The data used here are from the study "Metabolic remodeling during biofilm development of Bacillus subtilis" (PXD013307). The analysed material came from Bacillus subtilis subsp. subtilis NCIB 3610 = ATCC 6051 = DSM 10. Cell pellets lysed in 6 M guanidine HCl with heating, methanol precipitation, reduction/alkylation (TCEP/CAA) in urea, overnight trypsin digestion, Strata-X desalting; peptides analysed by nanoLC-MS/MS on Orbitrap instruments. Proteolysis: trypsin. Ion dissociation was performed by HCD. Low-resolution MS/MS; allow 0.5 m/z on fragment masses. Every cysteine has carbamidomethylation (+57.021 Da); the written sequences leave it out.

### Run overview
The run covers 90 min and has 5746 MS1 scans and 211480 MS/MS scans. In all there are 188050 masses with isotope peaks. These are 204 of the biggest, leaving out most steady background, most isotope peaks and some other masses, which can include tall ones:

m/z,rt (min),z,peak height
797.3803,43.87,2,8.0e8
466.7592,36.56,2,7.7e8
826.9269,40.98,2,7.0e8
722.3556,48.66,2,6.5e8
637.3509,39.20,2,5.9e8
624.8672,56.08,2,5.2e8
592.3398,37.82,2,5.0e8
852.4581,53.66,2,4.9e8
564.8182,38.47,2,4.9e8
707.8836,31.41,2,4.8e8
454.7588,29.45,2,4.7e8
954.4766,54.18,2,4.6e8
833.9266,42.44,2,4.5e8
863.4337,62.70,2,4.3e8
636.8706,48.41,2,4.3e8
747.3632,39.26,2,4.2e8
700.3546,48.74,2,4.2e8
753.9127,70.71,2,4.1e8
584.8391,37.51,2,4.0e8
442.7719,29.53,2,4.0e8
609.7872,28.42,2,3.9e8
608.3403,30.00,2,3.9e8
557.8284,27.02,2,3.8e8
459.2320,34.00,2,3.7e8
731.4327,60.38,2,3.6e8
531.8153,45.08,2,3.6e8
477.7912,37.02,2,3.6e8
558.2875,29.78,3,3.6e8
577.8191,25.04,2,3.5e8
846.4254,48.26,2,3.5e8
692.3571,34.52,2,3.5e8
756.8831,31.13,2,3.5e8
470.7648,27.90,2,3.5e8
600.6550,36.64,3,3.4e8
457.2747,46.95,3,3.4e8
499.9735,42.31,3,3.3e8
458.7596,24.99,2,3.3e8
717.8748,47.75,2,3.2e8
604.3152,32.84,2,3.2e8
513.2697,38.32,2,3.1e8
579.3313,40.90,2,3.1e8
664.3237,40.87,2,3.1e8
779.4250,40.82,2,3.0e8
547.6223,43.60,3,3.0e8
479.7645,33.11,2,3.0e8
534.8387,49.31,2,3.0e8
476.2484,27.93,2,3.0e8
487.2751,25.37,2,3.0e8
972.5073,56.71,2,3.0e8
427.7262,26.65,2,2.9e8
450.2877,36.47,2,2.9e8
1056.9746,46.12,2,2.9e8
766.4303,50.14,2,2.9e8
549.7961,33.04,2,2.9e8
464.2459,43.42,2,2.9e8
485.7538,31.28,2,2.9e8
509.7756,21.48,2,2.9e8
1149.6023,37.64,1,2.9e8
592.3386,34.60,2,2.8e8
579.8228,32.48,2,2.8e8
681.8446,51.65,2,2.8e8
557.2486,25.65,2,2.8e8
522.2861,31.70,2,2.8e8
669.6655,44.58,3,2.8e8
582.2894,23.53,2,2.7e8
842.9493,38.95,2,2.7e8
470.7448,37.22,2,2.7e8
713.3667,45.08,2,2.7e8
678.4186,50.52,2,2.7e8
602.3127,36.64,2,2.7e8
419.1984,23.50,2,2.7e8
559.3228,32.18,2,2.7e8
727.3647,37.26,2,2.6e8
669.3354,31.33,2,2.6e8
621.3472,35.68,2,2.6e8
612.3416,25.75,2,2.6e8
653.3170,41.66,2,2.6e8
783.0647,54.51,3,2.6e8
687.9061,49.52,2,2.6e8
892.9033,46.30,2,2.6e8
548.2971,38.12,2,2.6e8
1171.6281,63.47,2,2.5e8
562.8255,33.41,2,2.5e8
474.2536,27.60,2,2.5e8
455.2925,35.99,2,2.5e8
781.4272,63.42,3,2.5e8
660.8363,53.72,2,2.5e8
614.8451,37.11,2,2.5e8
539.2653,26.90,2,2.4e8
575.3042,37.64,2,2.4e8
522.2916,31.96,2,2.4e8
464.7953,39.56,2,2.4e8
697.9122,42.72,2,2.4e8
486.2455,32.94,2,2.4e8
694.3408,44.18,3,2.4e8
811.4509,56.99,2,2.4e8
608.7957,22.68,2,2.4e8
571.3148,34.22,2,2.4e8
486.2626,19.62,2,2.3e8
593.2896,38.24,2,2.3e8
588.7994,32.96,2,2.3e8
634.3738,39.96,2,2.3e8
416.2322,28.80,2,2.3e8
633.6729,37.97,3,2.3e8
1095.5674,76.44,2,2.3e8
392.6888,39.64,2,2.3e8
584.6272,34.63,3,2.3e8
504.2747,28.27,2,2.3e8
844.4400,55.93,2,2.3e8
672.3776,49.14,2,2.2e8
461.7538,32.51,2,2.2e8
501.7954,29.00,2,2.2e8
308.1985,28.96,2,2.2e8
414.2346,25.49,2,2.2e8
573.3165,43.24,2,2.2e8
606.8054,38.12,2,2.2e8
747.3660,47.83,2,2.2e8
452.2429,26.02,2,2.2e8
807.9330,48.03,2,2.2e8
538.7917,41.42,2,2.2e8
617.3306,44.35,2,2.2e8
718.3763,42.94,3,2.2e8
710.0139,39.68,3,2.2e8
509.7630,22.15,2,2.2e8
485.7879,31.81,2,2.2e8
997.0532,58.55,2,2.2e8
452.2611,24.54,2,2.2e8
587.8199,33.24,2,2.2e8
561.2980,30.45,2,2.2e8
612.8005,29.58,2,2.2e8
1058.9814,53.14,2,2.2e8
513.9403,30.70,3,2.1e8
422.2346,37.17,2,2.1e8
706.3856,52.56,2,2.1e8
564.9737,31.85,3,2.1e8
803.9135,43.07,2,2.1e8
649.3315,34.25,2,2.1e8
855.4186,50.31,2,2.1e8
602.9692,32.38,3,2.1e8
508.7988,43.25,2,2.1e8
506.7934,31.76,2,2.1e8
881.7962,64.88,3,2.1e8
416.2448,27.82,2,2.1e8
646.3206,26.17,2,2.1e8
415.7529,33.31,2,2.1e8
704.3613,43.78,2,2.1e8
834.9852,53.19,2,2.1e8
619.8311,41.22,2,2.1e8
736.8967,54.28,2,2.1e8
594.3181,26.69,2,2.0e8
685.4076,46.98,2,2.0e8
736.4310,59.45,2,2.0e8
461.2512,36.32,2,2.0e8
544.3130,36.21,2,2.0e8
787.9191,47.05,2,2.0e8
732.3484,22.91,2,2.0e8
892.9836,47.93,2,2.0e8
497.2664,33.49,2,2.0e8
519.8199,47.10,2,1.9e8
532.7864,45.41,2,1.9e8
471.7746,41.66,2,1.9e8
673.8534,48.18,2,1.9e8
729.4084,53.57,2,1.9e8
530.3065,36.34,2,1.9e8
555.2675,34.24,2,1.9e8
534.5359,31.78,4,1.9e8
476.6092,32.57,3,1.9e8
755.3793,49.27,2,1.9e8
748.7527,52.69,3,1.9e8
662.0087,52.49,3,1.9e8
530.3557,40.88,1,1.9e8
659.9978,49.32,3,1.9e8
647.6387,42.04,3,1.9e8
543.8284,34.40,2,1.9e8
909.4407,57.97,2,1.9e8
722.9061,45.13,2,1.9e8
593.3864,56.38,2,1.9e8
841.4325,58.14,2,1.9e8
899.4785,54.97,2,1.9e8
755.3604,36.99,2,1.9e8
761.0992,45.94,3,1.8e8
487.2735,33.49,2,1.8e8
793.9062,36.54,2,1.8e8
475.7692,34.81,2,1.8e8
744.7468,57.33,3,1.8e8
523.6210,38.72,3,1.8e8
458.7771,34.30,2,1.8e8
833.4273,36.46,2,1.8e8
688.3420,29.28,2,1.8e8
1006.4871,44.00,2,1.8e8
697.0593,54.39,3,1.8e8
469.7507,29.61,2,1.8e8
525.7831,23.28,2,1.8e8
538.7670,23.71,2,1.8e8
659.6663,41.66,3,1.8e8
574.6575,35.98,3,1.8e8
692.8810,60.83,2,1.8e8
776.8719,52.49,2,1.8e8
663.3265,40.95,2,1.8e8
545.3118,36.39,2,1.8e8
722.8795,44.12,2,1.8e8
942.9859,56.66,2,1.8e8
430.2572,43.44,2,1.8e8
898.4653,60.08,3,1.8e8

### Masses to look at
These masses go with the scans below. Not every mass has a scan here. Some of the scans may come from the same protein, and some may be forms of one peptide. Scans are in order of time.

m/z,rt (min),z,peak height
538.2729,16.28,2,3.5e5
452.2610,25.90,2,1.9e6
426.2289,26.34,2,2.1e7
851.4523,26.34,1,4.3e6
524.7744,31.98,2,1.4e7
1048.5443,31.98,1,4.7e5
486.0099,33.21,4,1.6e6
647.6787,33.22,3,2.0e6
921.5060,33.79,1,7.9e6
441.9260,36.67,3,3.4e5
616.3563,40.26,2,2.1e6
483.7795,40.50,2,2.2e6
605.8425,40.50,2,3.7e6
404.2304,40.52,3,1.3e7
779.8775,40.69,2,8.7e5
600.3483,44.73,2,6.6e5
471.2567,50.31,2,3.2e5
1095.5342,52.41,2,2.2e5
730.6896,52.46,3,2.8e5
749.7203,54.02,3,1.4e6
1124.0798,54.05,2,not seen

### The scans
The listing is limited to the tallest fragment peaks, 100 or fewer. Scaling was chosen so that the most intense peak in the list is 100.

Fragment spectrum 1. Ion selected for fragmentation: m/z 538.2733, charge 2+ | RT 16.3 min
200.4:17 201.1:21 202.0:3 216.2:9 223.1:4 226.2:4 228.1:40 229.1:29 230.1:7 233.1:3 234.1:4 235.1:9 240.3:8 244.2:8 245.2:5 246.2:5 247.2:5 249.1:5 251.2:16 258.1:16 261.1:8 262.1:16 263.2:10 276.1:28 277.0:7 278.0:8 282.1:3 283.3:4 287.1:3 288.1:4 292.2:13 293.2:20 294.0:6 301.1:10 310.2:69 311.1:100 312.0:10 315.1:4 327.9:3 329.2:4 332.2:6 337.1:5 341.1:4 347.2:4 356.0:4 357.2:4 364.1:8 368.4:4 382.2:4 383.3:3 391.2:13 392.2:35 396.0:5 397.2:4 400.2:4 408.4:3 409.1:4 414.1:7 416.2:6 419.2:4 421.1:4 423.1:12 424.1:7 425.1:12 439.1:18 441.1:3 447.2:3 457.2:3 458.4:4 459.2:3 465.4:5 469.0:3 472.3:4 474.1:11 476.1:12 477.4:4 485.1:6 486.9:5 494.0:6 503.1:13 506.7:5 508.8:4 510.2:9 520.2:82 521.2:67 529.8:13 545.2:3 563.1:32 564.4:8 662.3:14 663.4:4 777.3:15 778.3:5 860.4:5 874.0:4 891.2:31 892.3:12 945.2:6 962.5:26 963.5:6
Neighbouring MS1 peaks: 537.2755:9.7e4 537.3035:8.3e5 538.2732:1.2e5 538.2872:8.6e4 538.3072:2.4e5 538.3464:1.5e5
Peak annotations: y(2) (261.1); y(3) (332.2); y(4) (419.2); y(5) (476.1); y(6) (563.1); y(7) (662.3); y(8) (777.3); y(9) (891.2); y(10) (962.5); b(4) (414.1); y(3)-NH3 (315.1); y(5)-NH3 (459.2); y(6)-H2O (545.2); b(4)-H2O (396.0); y(7) isotope (663.4); y(8) isotope (778.3); y(9) isotope (892.3); y(10) isotope (963.5)
Assignment: IANDVSGSANK
Chance of being right: 0.99
Protein: Toxin YxiD (yxiD, P42296)

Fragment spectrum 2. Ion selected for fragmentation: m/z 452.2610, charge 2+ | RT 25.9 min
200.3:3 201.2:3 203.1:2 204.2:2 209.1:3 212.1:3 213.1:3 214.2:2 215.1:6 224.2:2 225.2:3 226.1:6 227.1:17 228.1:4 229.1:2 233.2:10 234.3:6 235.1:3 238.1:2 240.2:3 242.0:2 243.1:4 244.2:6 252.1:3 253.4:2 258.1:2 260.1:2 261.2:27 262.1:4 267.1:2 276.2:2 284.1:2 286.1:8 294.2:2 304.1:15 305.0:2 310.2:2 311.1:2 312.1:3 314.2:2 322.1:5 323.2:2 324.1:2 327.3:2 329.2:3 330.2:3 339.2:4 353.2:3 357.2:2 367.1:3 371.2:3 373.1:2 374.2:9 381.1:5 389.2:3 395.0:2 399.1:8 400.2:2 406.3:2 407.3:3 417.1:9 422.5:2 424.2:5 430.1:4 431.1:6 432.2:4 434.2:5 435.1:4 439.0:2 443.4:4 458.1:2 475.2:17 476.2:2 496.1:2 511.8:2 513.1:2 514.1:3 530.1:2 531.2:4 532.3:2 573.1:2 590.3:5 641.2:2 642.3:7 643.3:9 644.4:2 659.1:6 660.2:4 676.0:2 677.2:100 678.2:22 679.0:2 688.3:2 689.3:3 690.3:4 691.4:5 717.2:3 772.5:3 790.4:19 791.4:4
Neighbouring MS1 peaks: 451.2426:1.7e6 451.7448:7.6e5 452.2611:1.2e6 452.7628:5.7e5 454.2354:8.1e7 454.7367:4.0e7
Peak annotations: y(2) (261.2); y(3) (374.2); y(4) (475.2); y(5) (590.3); y(6) (677.2); y(7) (790.4); b(2) (227.1); b(3) (314.2); b(6) (643.3); y(2)-H2O (243.1); y(3)-NH3 (357.2); b(2)-H2O (209.1); a(3) (286.1); y(4) isotope (476.2); b(6) isotope (644.4); y(6) isotope (678.2); y(7) isotope (791.4)
Assignment: LISDTLNK
Chance of being right: 0.99
Protein: Toxin YxiD (yxiD, P42296)

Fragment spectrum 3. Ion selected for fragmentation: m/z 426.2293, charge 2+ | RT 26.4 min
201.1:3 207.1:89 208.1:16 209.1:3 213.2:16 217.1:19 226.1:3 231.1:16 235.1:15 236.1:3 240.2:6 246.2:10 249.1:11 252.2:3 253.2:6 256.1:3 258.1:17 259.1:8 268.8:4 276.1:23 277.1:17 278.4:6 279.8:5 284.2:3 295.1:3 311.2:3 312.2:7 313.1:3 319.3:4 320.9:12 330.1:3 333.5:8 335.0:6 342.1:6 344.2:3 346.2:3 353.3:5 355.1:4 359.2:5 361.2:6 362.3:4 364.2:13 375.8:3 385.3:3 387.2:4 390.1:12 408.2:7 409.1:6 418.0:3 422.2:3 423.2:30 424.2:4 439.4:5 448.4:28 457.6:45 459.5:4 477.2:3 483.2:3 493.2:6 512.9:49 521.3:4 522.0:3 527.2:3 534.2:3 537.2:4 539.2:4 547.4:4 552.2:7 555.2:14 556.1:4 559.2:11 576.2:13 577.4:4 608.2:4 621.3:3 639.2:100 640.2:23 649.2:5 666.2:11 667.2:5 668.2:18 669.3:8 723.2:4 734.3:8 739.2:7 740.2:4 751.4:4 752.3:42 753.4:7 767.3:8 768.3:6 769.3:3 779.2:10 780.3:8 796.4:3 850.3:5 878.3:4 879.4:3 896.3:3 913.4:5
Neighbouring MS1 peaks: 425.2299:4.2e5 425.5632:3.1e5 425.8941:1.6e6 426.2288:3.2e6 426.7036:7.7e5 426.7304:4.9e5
Peak annotations: y(2) (276.1); y(3) (423.2); y(4) (552.2); y(5) (639.2); y(6) (752.3); b(2) (213.2); b(5) (576.2); y(2)-H2O (258.1); y(4)-H2O (534.2); y(5)-H2O (621.3); y(6)-H2O (734.3); y(3) isotope (424.2); y(5) isotope (640.2); y(6) isotope (753.4)
Assignment: VLSEFEK
Chance of being right: 0.99
Protein: Aliphatic sulfonates import ATP-binding protein SsuB (ssuB, P97027)

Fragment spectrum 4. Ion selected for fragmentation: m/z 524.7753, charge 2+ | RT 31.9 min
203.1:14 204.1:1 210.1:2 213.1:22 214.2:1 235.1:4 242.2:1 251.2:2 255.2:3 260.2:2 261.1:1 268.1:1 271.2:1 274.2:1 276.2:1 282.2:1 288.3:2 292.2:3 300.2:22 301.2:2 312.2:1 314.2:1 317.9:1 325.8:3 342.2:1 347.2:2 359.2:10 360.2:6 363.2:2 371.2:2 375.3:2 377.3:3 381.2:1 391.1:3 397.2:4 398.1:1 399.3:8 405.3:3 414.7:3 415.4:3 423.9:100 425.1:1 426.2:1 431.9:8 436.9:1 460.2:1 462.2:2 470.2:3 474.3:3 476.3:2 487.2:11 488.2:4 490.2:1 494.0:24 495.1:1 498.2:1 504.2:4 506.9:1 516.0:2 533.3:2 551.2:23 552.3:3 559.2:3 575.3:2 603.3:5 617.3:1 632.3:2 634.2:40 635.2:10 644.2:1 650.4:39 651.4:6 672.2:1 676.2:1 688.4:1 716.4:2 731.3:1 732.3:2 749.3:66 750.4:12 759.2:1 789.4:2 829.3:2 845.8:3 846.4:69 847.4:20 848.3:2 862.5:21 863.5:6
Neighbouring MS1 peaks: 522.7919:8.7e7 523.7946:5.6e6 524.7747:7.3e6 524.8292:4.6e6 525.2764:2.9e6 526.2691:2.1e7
Peak annotations: y(2) (288.3); y(3) (359.2); y(4) (487.2); y(5) (634.2); y(6) (749.3); y(7) (846.4); y(7)^2 (423.9); y(8)^2 (474.3); b(2) (203.1); b(3) (300.2); y(4)-NH3 (470.2); b(4)-H2O (397.2); b(4)-H2O isotope (398.1); y(4) isotope (488.2); y(5) isotope (635.2); y(6) isotope (750.4); y(7) isotope (847.4)
Assignment: TTPDFQAIR
Chance of being right: 0.99
Protein: Aliphatic sulfonates import ATP-binding protein SsuB (ssuB, P97027)

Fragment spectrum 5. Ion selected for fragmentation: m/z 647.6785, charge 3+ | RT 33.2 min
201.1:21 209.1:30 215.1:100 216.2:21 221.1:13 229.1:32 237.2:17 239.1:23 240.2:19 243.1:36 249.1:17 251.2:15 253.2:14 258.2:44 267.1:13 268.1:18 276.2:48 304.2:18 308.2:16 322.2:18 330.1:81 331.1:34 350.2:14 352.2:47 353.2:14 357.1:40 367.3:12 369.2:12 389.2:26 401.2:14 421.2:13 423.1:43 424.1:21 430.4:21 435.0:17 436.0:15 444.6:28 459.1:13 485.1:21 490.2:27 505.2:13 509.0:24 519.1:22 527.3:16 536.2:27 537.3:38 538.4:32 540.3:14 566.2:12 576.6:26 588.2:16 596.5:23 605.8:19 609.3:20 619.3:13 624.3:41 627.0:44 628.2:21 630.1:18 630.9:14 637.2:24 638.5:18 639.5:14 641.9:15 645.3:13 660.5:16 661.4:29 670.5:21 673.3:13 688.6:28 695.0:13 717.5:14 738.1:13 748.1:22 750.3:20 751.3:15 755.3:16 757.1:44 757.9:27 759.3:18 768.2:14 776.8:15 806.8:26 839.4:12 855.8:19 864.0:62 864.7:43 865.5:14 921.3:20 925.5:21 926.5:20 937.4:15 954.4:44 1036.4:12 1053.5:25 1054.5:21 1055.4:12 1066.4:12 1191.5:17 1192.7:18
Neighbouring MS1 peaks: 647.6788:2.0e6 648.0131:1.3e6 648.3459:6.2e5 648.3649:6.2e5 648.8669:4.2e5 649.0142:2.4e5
Peak annotations: y(2) (276.2); y(3) (389.2); y(4) (490.2); y(6) (755.3); y(8) (925.5); y(9)^3 (352.2); y(10) (1191.5); y(10)^2 (596.5); y(12)^2 (688.6); y(13)^2 (757.1); y(15)^2 (864.0); b(2) (215.1); b(3) (330.1); b(6) (637.2); b(10)^2 (537.3); b(6)-H2O (619.3); a(4) (401.2); y(5)-H2O or a(6) (609.3)
Assignment: TLDVHALHEGIQHTIEK
Chance of being right: 0.99
Protein: Toxin YxiD (yxiD, P42296)

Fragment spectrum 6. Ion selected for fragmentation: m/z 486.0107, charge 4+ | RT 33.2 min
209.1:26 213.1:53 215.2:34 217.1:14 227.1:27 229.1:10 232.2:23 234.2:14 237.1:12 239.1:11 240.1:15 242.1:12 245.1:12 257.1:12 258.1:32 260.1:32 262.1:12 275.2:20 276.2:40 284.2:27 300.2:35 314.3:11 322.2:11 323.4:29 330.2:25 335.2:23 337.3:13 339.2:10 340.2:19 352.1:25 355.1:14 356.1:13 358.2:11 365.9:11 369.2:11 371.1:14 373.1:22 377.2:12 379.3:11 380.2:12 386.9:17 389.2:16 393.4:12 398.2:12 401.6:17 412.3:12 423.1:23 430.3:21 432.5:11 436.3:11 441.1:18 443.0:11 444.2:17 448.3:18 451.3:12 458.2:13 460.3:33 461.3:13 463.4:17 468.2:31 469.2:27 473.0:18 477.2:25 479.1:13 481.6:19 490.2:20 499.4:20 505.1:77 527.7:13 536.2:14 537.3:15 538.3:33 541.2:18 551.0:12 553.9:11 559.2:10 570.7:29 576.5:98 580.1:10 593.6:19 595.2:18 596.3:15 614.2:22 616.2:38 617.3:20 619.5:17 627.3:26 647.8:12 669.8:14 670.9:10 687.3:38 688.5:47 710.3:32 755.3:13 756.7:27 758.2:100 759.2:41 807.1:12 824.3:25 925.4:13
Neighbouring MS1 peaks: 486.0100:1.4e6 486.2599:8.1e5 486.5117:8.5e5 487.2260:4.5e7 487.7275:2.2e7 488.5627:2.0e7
The same neutral mass as scan 5, in a different charge state and at about the same time. Shared peaks include that scan's b(3), b(10)^2, y(2), y(3), y(4), y(6), y(8) and y(12)^2.
Peak annotations: y(2) (276.2); y(3) (389.2); y(4) (490.2); y(5) (627.3); y(6) (755.3); y(8) (925.4); y(8)^2 (463.4); y(12)^2 (688.5); y(13)^3 (505.1); y(15)^3 (576.5); b(2) (215.2); b(3) (330.2); b(8)^2 (444.2); b(10)^2 (537.3); y(14)^3 or a(5) (538.3)
Assignment: TLDVHALHEGIQHTIEK
Chance of being right: 0.99
Protein: Toxin YxiD (yxiD, P42296)

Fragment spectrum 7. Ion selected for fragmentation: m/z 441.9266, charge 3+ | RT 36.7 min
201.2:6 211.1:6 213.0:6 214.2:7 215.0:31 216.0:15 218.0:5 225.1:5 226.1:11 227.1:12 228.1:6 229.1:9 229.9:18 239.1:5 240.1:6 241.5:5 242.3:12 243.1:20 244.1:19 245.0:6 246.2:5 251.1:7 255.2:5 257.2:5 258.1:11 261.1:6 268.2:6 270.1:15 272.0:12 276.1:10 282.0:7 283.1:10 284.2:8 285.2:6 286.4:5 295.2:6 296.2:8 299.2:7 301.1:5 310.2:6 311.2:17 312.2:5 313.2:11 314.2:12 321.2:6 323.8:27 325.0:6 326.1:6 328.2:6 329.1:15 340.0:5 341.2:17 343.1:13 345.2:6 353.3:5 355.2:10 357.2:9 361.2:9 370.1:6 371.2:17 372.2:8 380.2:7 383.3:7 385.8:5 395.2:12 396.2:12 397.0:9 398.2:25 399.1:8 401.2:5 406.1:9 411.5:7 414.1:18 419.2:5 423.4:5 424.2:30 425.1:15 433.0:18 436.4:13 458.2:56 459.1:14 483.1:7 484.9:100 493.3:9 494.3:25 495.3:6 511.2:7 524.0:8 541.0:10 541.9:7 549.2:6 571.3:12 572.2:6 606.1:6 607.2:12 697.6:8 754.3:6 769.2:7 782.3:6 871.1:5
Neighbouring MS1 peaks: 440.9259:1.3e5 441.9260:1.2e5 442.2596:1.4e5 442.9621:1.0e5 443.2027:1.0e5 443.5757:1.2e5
Peak annotations: y(3) (361.2); y(4) (458.2); y(5) (571.3); y(9)^2 (484.9); b(2) (243.1); b(6)^2 (313.2); a(2) (215.0); y(4) isotope (459.1)
Assignment: ELLPGDKLPSVR
Chance of being right: 0.99
Protein: Uncharacterized HTH-type transcriptional regulator YhcF (yhcF, P54590)

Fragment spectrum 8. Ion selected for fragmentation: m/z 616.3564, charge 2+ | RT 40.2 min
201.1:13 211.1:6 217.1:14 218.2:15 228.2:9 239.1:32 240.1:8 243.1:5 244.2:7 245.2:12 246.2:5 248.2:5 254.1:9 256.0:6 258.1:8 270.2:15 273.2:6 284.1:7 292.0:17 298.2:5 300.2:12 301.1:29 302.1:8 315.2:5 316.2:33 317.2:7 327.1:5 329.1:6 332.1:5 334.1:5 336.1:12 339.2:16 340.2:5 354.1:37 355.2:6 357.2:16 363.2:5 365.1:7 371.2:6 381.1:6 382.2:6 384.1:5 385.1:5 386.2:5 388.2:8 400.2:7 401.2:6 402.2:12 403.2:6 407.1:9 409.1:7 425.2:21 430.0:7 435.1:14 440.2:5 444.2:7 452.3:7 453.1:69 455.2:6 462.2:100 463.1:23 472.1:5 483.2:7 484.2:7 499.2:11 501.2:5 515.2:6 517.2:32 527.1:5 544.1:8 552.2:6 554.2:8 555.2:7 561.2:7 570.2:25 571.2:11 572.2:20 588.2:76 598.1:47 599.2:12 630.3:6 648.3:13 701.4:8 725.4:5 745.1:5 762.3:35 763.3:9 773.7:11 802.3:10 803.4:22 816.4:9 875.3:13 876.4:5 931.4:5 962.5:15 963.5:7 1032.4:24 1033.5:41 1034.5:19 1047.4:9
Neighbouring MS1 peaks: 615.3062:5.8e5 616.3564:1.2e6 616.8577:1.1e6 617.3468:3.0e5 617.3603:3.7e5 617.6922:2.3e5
Peak annotations: y(2) (218.2); y(4) (462.2); y(6) (648.3); y(7) (762.3); y(9) (962.5); y(10) (1033.5); y(10)^2 (517.2); b(3) (270.2); b(4) (357.2); y(2)-NH3 (201.1); y(4)-H2O (444.2); y(6)-H2O (630.3); b(4)-H2O (339.2); b(5)-H2O (452.3); a(4) (329.1); y(4) isotope (463.1); y(7) isotope (763.3); y(9) isotope (963.5); y(10) isotope (1034.5)
Assignment: VVASINSVPFAK
Chance of being right: 0.99
Protein: Toxin YxiD (yxiD, P42296)

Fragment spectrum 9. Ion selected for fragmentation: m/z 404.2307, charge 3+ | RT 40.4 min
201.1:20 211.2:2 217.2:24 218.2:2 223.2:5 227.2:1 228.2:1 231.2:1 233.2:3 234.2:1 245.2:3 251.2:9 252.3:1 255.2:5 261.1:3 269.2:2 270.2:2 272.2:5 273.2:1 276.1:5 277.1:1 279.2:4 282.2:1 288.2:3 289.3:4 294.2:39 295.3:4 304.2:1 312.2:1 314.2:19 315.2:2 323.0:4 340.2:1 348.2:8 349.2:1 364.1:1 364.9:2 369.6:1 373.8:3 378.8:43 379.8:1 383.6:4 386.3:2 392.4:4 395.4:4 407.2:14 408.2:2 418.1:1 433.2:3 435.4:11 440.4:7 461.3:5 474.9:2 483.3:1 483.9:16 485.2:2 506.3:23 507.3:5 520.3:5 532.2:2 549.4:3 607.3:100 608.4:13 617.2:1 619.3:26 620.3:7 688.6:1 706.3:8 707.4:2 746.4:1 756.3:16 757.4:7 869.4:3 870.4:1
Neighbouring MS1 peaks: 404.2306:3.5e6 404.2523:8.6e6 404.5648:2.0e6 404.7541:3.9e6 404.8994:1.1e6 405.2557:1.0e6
Peak annotations: y(2) (272.2); y(4) (506.3); y(5) (619.3); y(6) (756.3); y(6)^2 (378.8); y(7) (869.4); y(8)^2 (483.9); y(9)^2 (549.4); b(2) (245.2); y(2)-NH3 (255.2); a(2) (217.2); a(3) (314.2); y(3) or y(7)^2 (435.4); y(4) isotope (507.3); y(5) isotope (620.3); y(6) isotope (757.4); y(7) isotope (870.4)
Assignment: LMPIHLAYPR
Chance of being right: 0.99
Protein: Aliphatic sulfonates import ATP-binding protein SsuB (ssuB, P97027)

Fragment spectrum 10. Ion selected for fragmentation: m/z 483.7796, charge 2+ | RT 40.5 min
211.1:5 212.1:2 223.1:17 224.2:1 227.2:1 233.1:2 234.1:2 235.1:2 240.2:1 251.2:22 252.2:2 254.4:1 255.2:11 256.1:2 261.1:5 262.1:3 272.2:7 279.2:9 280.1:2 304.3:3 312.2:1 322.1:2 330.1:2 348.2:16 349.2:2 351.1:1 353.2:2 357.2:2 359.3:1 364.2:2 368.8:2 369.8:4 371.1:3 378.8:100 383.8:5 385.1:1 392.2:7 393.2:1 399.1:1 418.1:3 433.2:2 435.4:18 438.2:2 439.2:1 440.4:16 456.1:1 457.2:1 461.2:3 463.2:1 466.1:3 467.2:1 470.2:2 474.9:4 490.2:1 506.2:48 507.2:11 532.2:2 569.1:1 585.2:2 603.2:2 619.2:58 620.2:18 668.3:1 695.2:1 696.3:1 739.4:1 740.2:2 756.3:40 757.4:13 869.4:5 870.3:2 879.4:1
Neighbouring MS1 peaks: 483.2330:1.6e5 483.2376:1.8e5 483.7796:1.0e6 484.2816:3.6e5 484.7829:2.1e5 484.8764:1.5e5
Relative to scan 9, the neutral mass is about 244.13 Da lighter. The two peak together, so the shorter may have broken off the longer in the ion source. Recurring here: scan 9's y(2), y(4), y(5), y(6), y(6)^2 and y(7).
Peak annotations: y(2) (272.2); y(4) (506.2); y(5) (619.2); y(6) (756.3); y(6)^2 (378.8); y(7) (869.4); b(2) (211.1); b(3) (348.2); b(4) (461.2); b(5) (532.2); y(2)-NH3 (255.2); y(3)-NH3 (418.1); b(3)-H2O (330.1); a(4) (433.2); y(3) or y(7)^2 (435.4); y(4) isotope (507.2); y(5) isotope (620.2); y(6) isotope (757.4); y(7) isotope (870.3)
Assignment: PIHLAYPR
Chance of being right: 0.99
Protein: Aliphatic sulfonates import ATP-binding protein SsuB (ssuB, P97027)

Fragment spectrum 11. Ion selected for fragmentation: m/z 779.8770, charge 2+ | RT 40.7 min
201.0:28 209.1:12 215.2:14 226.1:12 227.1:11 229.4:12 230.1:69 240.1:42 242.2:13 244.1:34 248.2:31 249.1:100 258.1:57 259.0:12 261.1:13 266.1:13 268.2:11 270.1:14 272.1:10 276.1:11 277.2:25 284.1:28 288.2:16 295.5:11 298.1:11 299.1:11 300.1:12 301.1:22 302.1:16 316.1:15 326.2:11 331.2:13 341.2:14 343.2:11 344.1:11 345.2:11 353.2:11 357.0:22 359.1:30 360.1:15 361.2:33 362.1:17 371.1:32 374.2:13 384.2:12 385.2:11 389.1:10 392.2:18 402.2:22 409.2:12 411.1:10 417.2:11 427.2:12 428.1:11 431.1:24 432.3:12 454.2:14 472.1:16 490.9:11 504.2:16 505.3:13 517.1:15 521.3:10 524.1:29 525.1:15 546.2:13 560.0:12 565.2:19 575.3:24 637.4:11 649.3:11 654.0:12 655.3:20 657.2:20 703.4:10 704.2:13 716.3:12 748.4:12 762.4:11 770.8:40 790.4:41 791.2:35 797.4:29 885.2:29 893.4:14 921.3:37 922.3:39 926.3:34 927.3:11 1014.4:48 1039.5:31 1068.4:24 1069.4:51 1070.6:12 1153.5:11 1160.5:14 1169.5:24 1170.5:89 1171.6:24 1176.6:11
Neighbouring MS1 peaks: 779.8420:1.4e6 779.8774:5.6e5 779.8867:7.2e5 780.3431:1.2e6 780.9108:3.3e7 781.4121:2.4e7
Peak annotations: y(2) (244.1); y(3) (301.1); y(4) (402.2); y(5) (565.2); y(7) (797.4); y(8) (926.3); y(9) (1039.5); b(2) (277.2); b(3) (392.2); b(6) (762.4); y(2)-H2O (226.1); y(3)-NH3 (284.1); y(4)-H2O (384.2); b(3)-H2O (374.2); a(2) (249.1); precursor-H2O^2 (770.8); y(8) isotope (927.3)
Assignment: YIDQLETMYTGPK
Chance of being right: 0.99
Protein: Toxin YxiD (yxiD, P42296)

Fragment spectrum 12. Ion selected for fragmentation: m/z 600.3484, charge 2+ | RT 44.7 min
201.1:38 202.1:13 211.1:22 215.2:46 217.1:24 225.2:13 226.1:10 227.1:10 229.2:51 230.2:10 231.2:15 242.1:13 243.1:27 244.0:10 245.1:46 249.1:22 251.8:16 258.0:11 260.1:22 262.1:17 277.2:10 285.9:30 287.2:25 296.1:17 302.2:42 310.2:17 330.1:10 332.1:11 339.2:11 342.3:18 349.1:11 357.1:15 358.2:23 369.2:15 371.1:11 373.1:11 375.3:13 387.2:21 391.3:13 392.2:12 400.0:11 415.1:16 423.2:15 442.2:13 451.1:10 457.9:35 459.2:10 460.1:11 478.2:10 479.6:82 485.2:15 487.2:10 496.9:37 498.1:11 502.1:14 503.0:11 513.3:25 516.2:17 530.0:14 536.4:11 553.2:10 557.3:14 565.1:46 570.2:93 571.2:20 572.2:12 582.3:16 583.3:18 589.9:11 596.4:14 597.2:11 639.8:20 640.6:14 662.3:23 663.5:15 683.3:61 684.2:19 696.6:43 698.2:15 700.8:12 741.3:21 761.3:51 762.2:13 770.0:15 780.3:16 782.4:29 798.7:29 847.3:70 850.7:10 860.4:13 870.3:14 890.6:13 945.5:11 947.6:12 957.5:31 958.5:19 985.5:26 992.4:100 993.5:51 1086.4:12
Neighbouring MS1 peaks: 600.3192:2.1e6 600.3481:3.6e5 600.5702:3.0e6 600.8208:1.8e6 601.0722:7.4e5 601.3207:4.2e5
Peak annotations: y(2) (260.1); y(3) (375.3); y(6) (662.3); y(7) (761.3); y(8) (860.4); y(9) (957.5); y(9)^2 (479.6); y(10) (1086.4); b(2) (243.1); y(2)-H2O (242.1); b(2)-H2O (225.2); a(2) (215.2); y(7) isotope (762.2); y(9) isotope (958.5)
Assignment: LEPVVSLSDIK
Chance of being right: 0.65
Not ruled out: something else (0.35)
Protein: Toxin YxiD (yxiD, P42296), if the peptide is right

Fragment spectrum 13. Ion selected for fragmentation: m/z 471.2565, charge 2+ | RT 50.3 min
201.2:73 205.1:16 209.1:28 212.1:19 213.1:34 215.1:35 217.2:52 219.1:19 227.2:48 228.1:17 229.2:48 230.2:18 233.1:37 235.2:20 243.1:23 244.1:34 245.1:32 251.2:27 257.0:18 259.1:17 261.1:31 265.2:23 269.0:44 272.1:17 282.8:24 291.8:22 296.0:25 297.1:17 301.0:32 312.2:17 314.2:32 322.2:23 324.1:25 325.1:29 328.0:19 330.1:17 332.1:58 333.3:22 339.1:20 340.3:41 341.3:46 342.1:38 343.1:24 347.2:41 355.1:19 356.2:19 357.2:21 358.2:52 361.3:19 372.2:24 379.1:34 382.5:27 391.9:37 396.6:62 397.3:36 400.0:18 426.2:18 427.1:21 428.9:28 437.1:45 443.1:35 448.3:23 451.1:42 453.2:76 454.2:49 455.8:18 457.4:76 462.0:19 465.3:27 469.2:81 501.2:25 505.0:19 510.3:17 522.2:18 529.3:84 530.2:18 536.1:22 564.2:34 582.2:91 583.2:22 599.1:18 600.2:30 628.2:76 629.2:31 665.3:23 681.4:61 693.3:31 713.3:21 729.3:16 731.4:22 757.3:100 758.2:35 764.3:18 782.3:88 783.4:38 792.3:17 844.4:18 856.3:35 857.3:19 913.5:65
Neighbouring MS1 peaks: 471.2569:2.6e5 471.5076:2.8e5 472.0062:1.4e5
Peak annotations: y(2) (261.1); y(3) (358.2); y(4) (457.4); y(4)^2 (229.2); y(6) (628.2); y(7) (757.3); y(7)^2 (379.1); b(3) (314.2); b(7) (681.4); y(2)-H2O (243.1); b(3)-H2O (296.0); y(6) isotope (629.2); y(7) isotope (758.2)
Assignment: IAEGNVPNK
Chance of being right: 0.30
Not ruled out: something else (0.70)
Protein: ClpB protein (B4122_4584, A0AAP1H7W7), if the peptide is right

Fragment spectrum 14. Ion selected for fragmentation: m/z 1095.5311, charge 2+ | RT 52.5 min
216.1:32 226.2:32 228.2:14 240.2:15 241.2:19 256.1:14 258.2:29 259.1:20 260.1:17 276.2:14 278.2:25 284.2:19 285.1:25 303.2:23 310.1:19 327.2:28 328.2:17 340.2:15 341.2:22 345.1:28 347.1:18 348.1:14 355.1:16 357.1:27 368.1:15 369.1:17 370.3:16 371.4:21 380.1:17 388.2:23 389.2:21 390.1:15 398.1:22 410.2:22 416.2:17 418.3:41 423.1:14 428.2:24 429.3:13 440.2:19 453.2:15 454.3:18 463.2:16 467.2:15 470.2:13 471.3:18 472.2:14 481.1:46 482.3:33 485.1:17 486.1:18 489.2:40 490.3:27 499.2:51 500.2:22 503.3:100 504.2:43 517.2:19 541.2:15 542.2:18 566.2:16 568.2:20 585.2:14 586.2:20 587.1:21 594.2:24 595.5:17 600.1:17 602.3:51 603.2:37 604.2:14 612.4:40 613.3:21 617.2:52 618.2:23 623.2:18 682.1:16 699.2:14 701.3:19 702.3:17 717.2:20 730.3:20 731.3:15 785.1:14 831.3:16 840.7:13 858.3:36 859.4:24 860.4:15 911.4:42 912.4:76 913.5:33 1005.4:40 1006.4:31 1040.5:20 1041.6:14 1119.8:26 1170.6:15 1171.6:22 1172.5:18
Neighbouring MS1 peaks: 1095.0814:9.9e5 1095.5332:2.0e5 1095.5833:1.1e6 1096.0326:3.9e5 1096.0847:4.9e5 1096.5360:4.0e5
Peak annotations: y(2) (278.2); y(4) (503.3); y(5) (617.2); y(6) (730.3); y(8) (858.3); y(9) (1005.4); b(2) (216.1); b(3) (345.1); b(6) (717.2); y(3)-H2O (388.2); b(3)-H2O (327.2); b(5)-H2O (585.2); b(5)-NH3 (586.2); b(6)-H2O (699.2); y(4) isotope (504.2); y(5) isotope (618.2); y(8) isotope (859.4); y(9) isotope (1006.4)
Assignment: SQEEENINQIFGAINPQMK
Chance of being right: 0.99
Protein: Toxin YxiD (yxiD, P42296)

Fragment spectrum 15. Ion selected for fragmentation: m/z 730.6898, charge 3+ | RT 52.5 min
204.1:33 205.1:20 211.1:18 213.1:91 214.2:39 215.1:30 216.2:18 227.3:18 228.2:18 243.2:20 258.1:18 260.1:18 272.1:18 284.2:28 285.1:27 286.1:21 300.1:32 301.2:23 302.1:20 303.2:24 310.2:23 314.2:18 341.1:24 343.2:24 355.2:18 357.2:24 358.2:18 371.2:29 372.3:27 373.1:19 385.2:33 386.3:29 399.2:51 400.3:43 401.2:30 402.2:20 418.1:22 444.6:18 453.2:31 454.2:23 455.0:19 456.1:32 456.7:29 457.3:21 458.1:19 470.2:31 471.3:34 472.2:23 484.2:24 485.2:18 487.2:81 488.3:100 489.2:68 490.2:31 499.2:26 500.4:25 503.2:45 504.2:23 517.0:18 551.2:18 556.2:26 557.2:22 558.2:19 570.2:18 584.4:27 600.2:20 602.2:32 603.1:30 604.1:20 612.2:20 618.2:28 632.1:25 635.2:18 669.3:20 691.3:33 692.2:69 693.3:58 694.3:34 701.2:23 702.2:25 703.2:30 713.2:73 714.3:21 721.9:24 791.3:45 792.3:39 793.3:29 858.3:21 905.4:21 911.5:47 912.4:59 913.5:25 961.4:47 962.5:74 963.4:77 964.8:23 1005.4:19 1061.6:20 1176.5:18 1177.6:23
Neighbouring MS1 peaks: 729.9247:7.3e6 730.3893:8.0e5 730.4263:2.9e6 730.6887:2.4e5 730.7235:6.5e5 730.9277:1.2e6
Same neutral mass as scan 14, at another charge and at about the same time. Shared peaks include that scan's y(4), y(8) and y(9).
Peak annotations: y(4) (503.2); y(8) (858.3); y(9) (1005.4)
Assignment: SQEEENINQIFGAINPQMK
Chance of being right: 0.90
Protein: Toxin YxiD (yxiD, P42296)

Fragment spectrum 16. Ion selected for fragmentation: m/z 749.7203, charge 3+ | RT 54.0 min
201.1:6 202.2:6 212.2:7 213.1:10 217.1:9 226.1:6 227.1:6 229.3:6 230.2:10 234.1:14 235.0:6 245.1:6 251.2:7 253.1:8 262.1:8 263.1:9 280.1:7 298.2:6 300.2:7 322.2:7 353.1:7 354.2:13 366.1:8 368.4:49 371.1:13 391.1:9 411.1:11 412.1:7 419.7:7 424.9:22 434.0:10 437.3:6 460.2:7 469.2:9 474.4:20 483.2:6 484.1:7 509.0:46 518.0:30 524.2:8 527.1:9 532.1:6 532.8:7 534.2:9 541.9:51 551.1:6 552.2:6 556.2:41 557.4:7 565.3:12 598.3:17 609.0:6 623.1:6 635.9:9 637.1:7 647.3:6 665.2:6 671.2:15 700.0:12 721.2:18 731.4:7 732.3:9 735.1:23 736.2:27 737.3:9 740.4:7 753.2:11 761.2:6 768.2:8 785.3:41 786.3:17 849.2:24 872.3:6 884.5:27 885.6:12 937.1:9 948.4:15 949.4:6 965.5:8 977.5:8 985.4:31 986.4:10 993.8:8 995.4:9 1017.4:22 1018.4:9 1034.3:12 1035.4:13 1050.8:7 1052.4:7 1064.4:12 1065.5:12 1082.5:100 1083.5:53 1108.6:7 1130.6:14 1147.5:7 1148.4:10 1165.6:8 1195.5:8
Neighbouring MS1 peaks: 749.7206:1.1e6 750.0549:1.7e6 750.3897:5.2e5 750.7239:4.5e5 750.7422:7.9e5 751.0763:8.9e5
Peak annotations: y(2) (322.2); y(3) (469.2); y(4) (556.2); y(5) (671.2); y(6) (785.3); y(7) (884.5); y(8) (985.4); y(9) (1082.5); y(9)^2 (541.9); y(10) (1195.5); b(2) (230.2); b(7) (753.2); b(9) (965.5); b(11) (1165.6); b(14)^2 (732.3); y(9)-NH3 (1065.5); b(7)-NH3 (736.2); b(10)-H2O^2 (518.0); y(10)^2 or b(6)-H2O (598.3); y(4) isotope (557.4); b(7)-NH3 isotope (737.3); y(6) isotope (786.3); y(7) isotope (885.6); y(8) isotope (986.4); y(9) isotope (1083.5)
Assignment: QTSAIDHIVSLPTVNDSFFR
Chance of being right: 0.99
Protein: Toxin YxiD (yxiD, P42296)

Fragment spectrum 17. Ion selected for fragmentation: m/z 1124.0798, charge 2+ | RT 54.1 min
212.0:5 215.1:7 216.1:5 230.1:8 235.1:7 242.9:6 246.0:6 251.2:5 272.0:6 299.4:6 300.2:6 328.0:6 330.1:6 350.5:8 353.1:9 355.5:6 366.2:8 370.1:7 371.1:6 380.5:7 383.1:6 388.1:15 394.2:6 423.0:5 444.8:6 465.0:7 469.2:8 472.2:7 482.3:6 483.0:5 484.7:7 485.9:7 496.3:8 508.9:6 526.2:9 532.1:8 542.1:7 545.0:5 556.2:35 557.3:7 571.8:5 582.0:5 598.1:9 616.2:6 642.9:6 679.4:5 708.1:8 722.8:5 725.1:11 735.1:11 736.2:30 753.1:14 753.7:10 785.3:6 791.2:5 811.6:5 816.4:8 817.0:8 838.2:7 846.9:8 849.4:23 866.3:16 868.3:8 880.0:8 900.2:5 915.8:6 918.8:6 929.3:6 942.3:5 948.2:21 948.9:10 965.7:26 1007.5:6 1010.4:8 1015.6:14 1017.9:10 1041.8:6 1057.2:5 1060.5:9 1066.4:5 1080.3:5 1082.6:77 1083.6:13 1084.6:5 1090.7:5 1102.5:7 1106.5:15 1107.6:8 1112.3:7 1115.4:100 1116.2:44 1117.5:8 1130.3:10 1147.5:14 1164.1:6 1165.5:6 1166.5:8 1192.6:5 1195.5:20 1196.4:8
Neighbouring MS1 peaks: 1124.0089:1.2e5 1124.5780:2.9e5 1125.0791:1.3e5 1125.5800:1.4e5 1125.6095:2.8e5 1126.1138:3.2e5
Same neutral mass as scan 16, at another charge and at about the same time. Recurring here: scan 16's b(2), b(7), b(11), y(3), y(4), y(6), y(9) and y(10).
Peak annotations: y(3) (469.2); y(4) (556.2); y(6) (785.3); y(9) (1082.6); y(10) (1195.5); y(14)^2 (816.4); y(19)^2 (1060.5); b(2) (230.1); b(4) (388.1); b(6) (616.2); b(7) (753.1); b(8) (866.3); b(11) (1165.5); b(2)-H2O (212.0); b(3)-NH3 (300.2); b(4)-H2O (370.1); b(6)-H2O (598.1); b(7)-H2O (735.1); b(7)-NH3 (736.2); b(8)-NH3 (849.4); b(11)-H2O (1147.5); a(7) (725.1); precursor-H2O^2 (1115.4); y(4) isotope (557.3); y(9) isotope (1083.6); y(10) isotope (1196.4)
Assignment: QTSAIDHIVSLPTVNDSFFR
Chance of being right: 0.99
Protein: Toxin YxiD (yxiD, P42296)

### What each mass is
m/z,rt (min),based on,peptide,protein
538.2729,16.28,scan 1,IANDVSGSANK,yxiD
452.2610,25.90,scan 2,LISDTLNK,yxiD
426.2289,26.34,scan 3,VLSEFEK,ssuB
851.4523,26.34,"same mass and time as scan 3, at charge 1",VLSEFEK,ssuB
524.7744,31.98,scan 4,TTPDFQAIR,ssuB
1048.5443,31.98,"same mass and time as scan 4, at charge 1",TTPDFQAIR,ssuB
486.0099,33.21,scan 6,TLDVHALHEGIQHTIEK,yxiD
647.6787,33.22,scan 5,TLDVHALHEGIQHTIEK,yxiD
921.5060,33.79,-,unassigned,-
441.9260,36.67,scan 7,ELLPGDKLPSVR,yhcF
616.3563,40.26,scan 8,VVASINSVPFAK,yxiD
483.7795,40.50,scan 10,PIHLAYPR,ssuB
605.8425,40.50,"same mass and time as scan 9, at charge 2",LMPIHLAYPR,ssuB
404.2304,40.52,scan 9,LMPIHLAYPR,ssuB
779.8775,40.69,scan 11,YIDQLETMYTGPK,yxiD
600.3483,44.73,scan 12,LEPVVSLSDIK (uncertain),"yxiD, if the peptide is right"
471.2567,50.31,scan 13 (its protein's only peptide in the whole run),IAEGNVPNK (only a guess),"ClpB protein (A0AAP1H7W7), if the peptide is right (rests on one peptide)"
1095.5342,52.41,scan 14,SQEEENINQIFGAINPQMK,yxiD
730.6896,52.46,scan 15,SQEEENINQIFGAINPQMK,yxiD
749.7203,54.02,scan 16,QTSAIDHIVSLPTVNDSFFR,yxiD
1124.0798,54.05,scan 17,QTSAIDHIVSLPTVNDSFFR,yxiD

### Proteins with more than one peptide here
- Scans 1, 2, 5, 6, 8, 11, 14, 15, 16 and 17: 7 peptides of Toxin YxiD (yxiD, P42296). These scans cover residues 3-19, 126-145, 154-161, 186-198, 212-230, 368-379 and 415-425 of its 569 residues. Scan 12 may belong here too.
- Scans 3, 4, 9 and 10: 4 peptides of Aliphatic sulfonates import ATP-binding protein SsuB (ssuB, P97027). These scans cover residues 214-223, 226-234 and 237-243 of its 255 residues.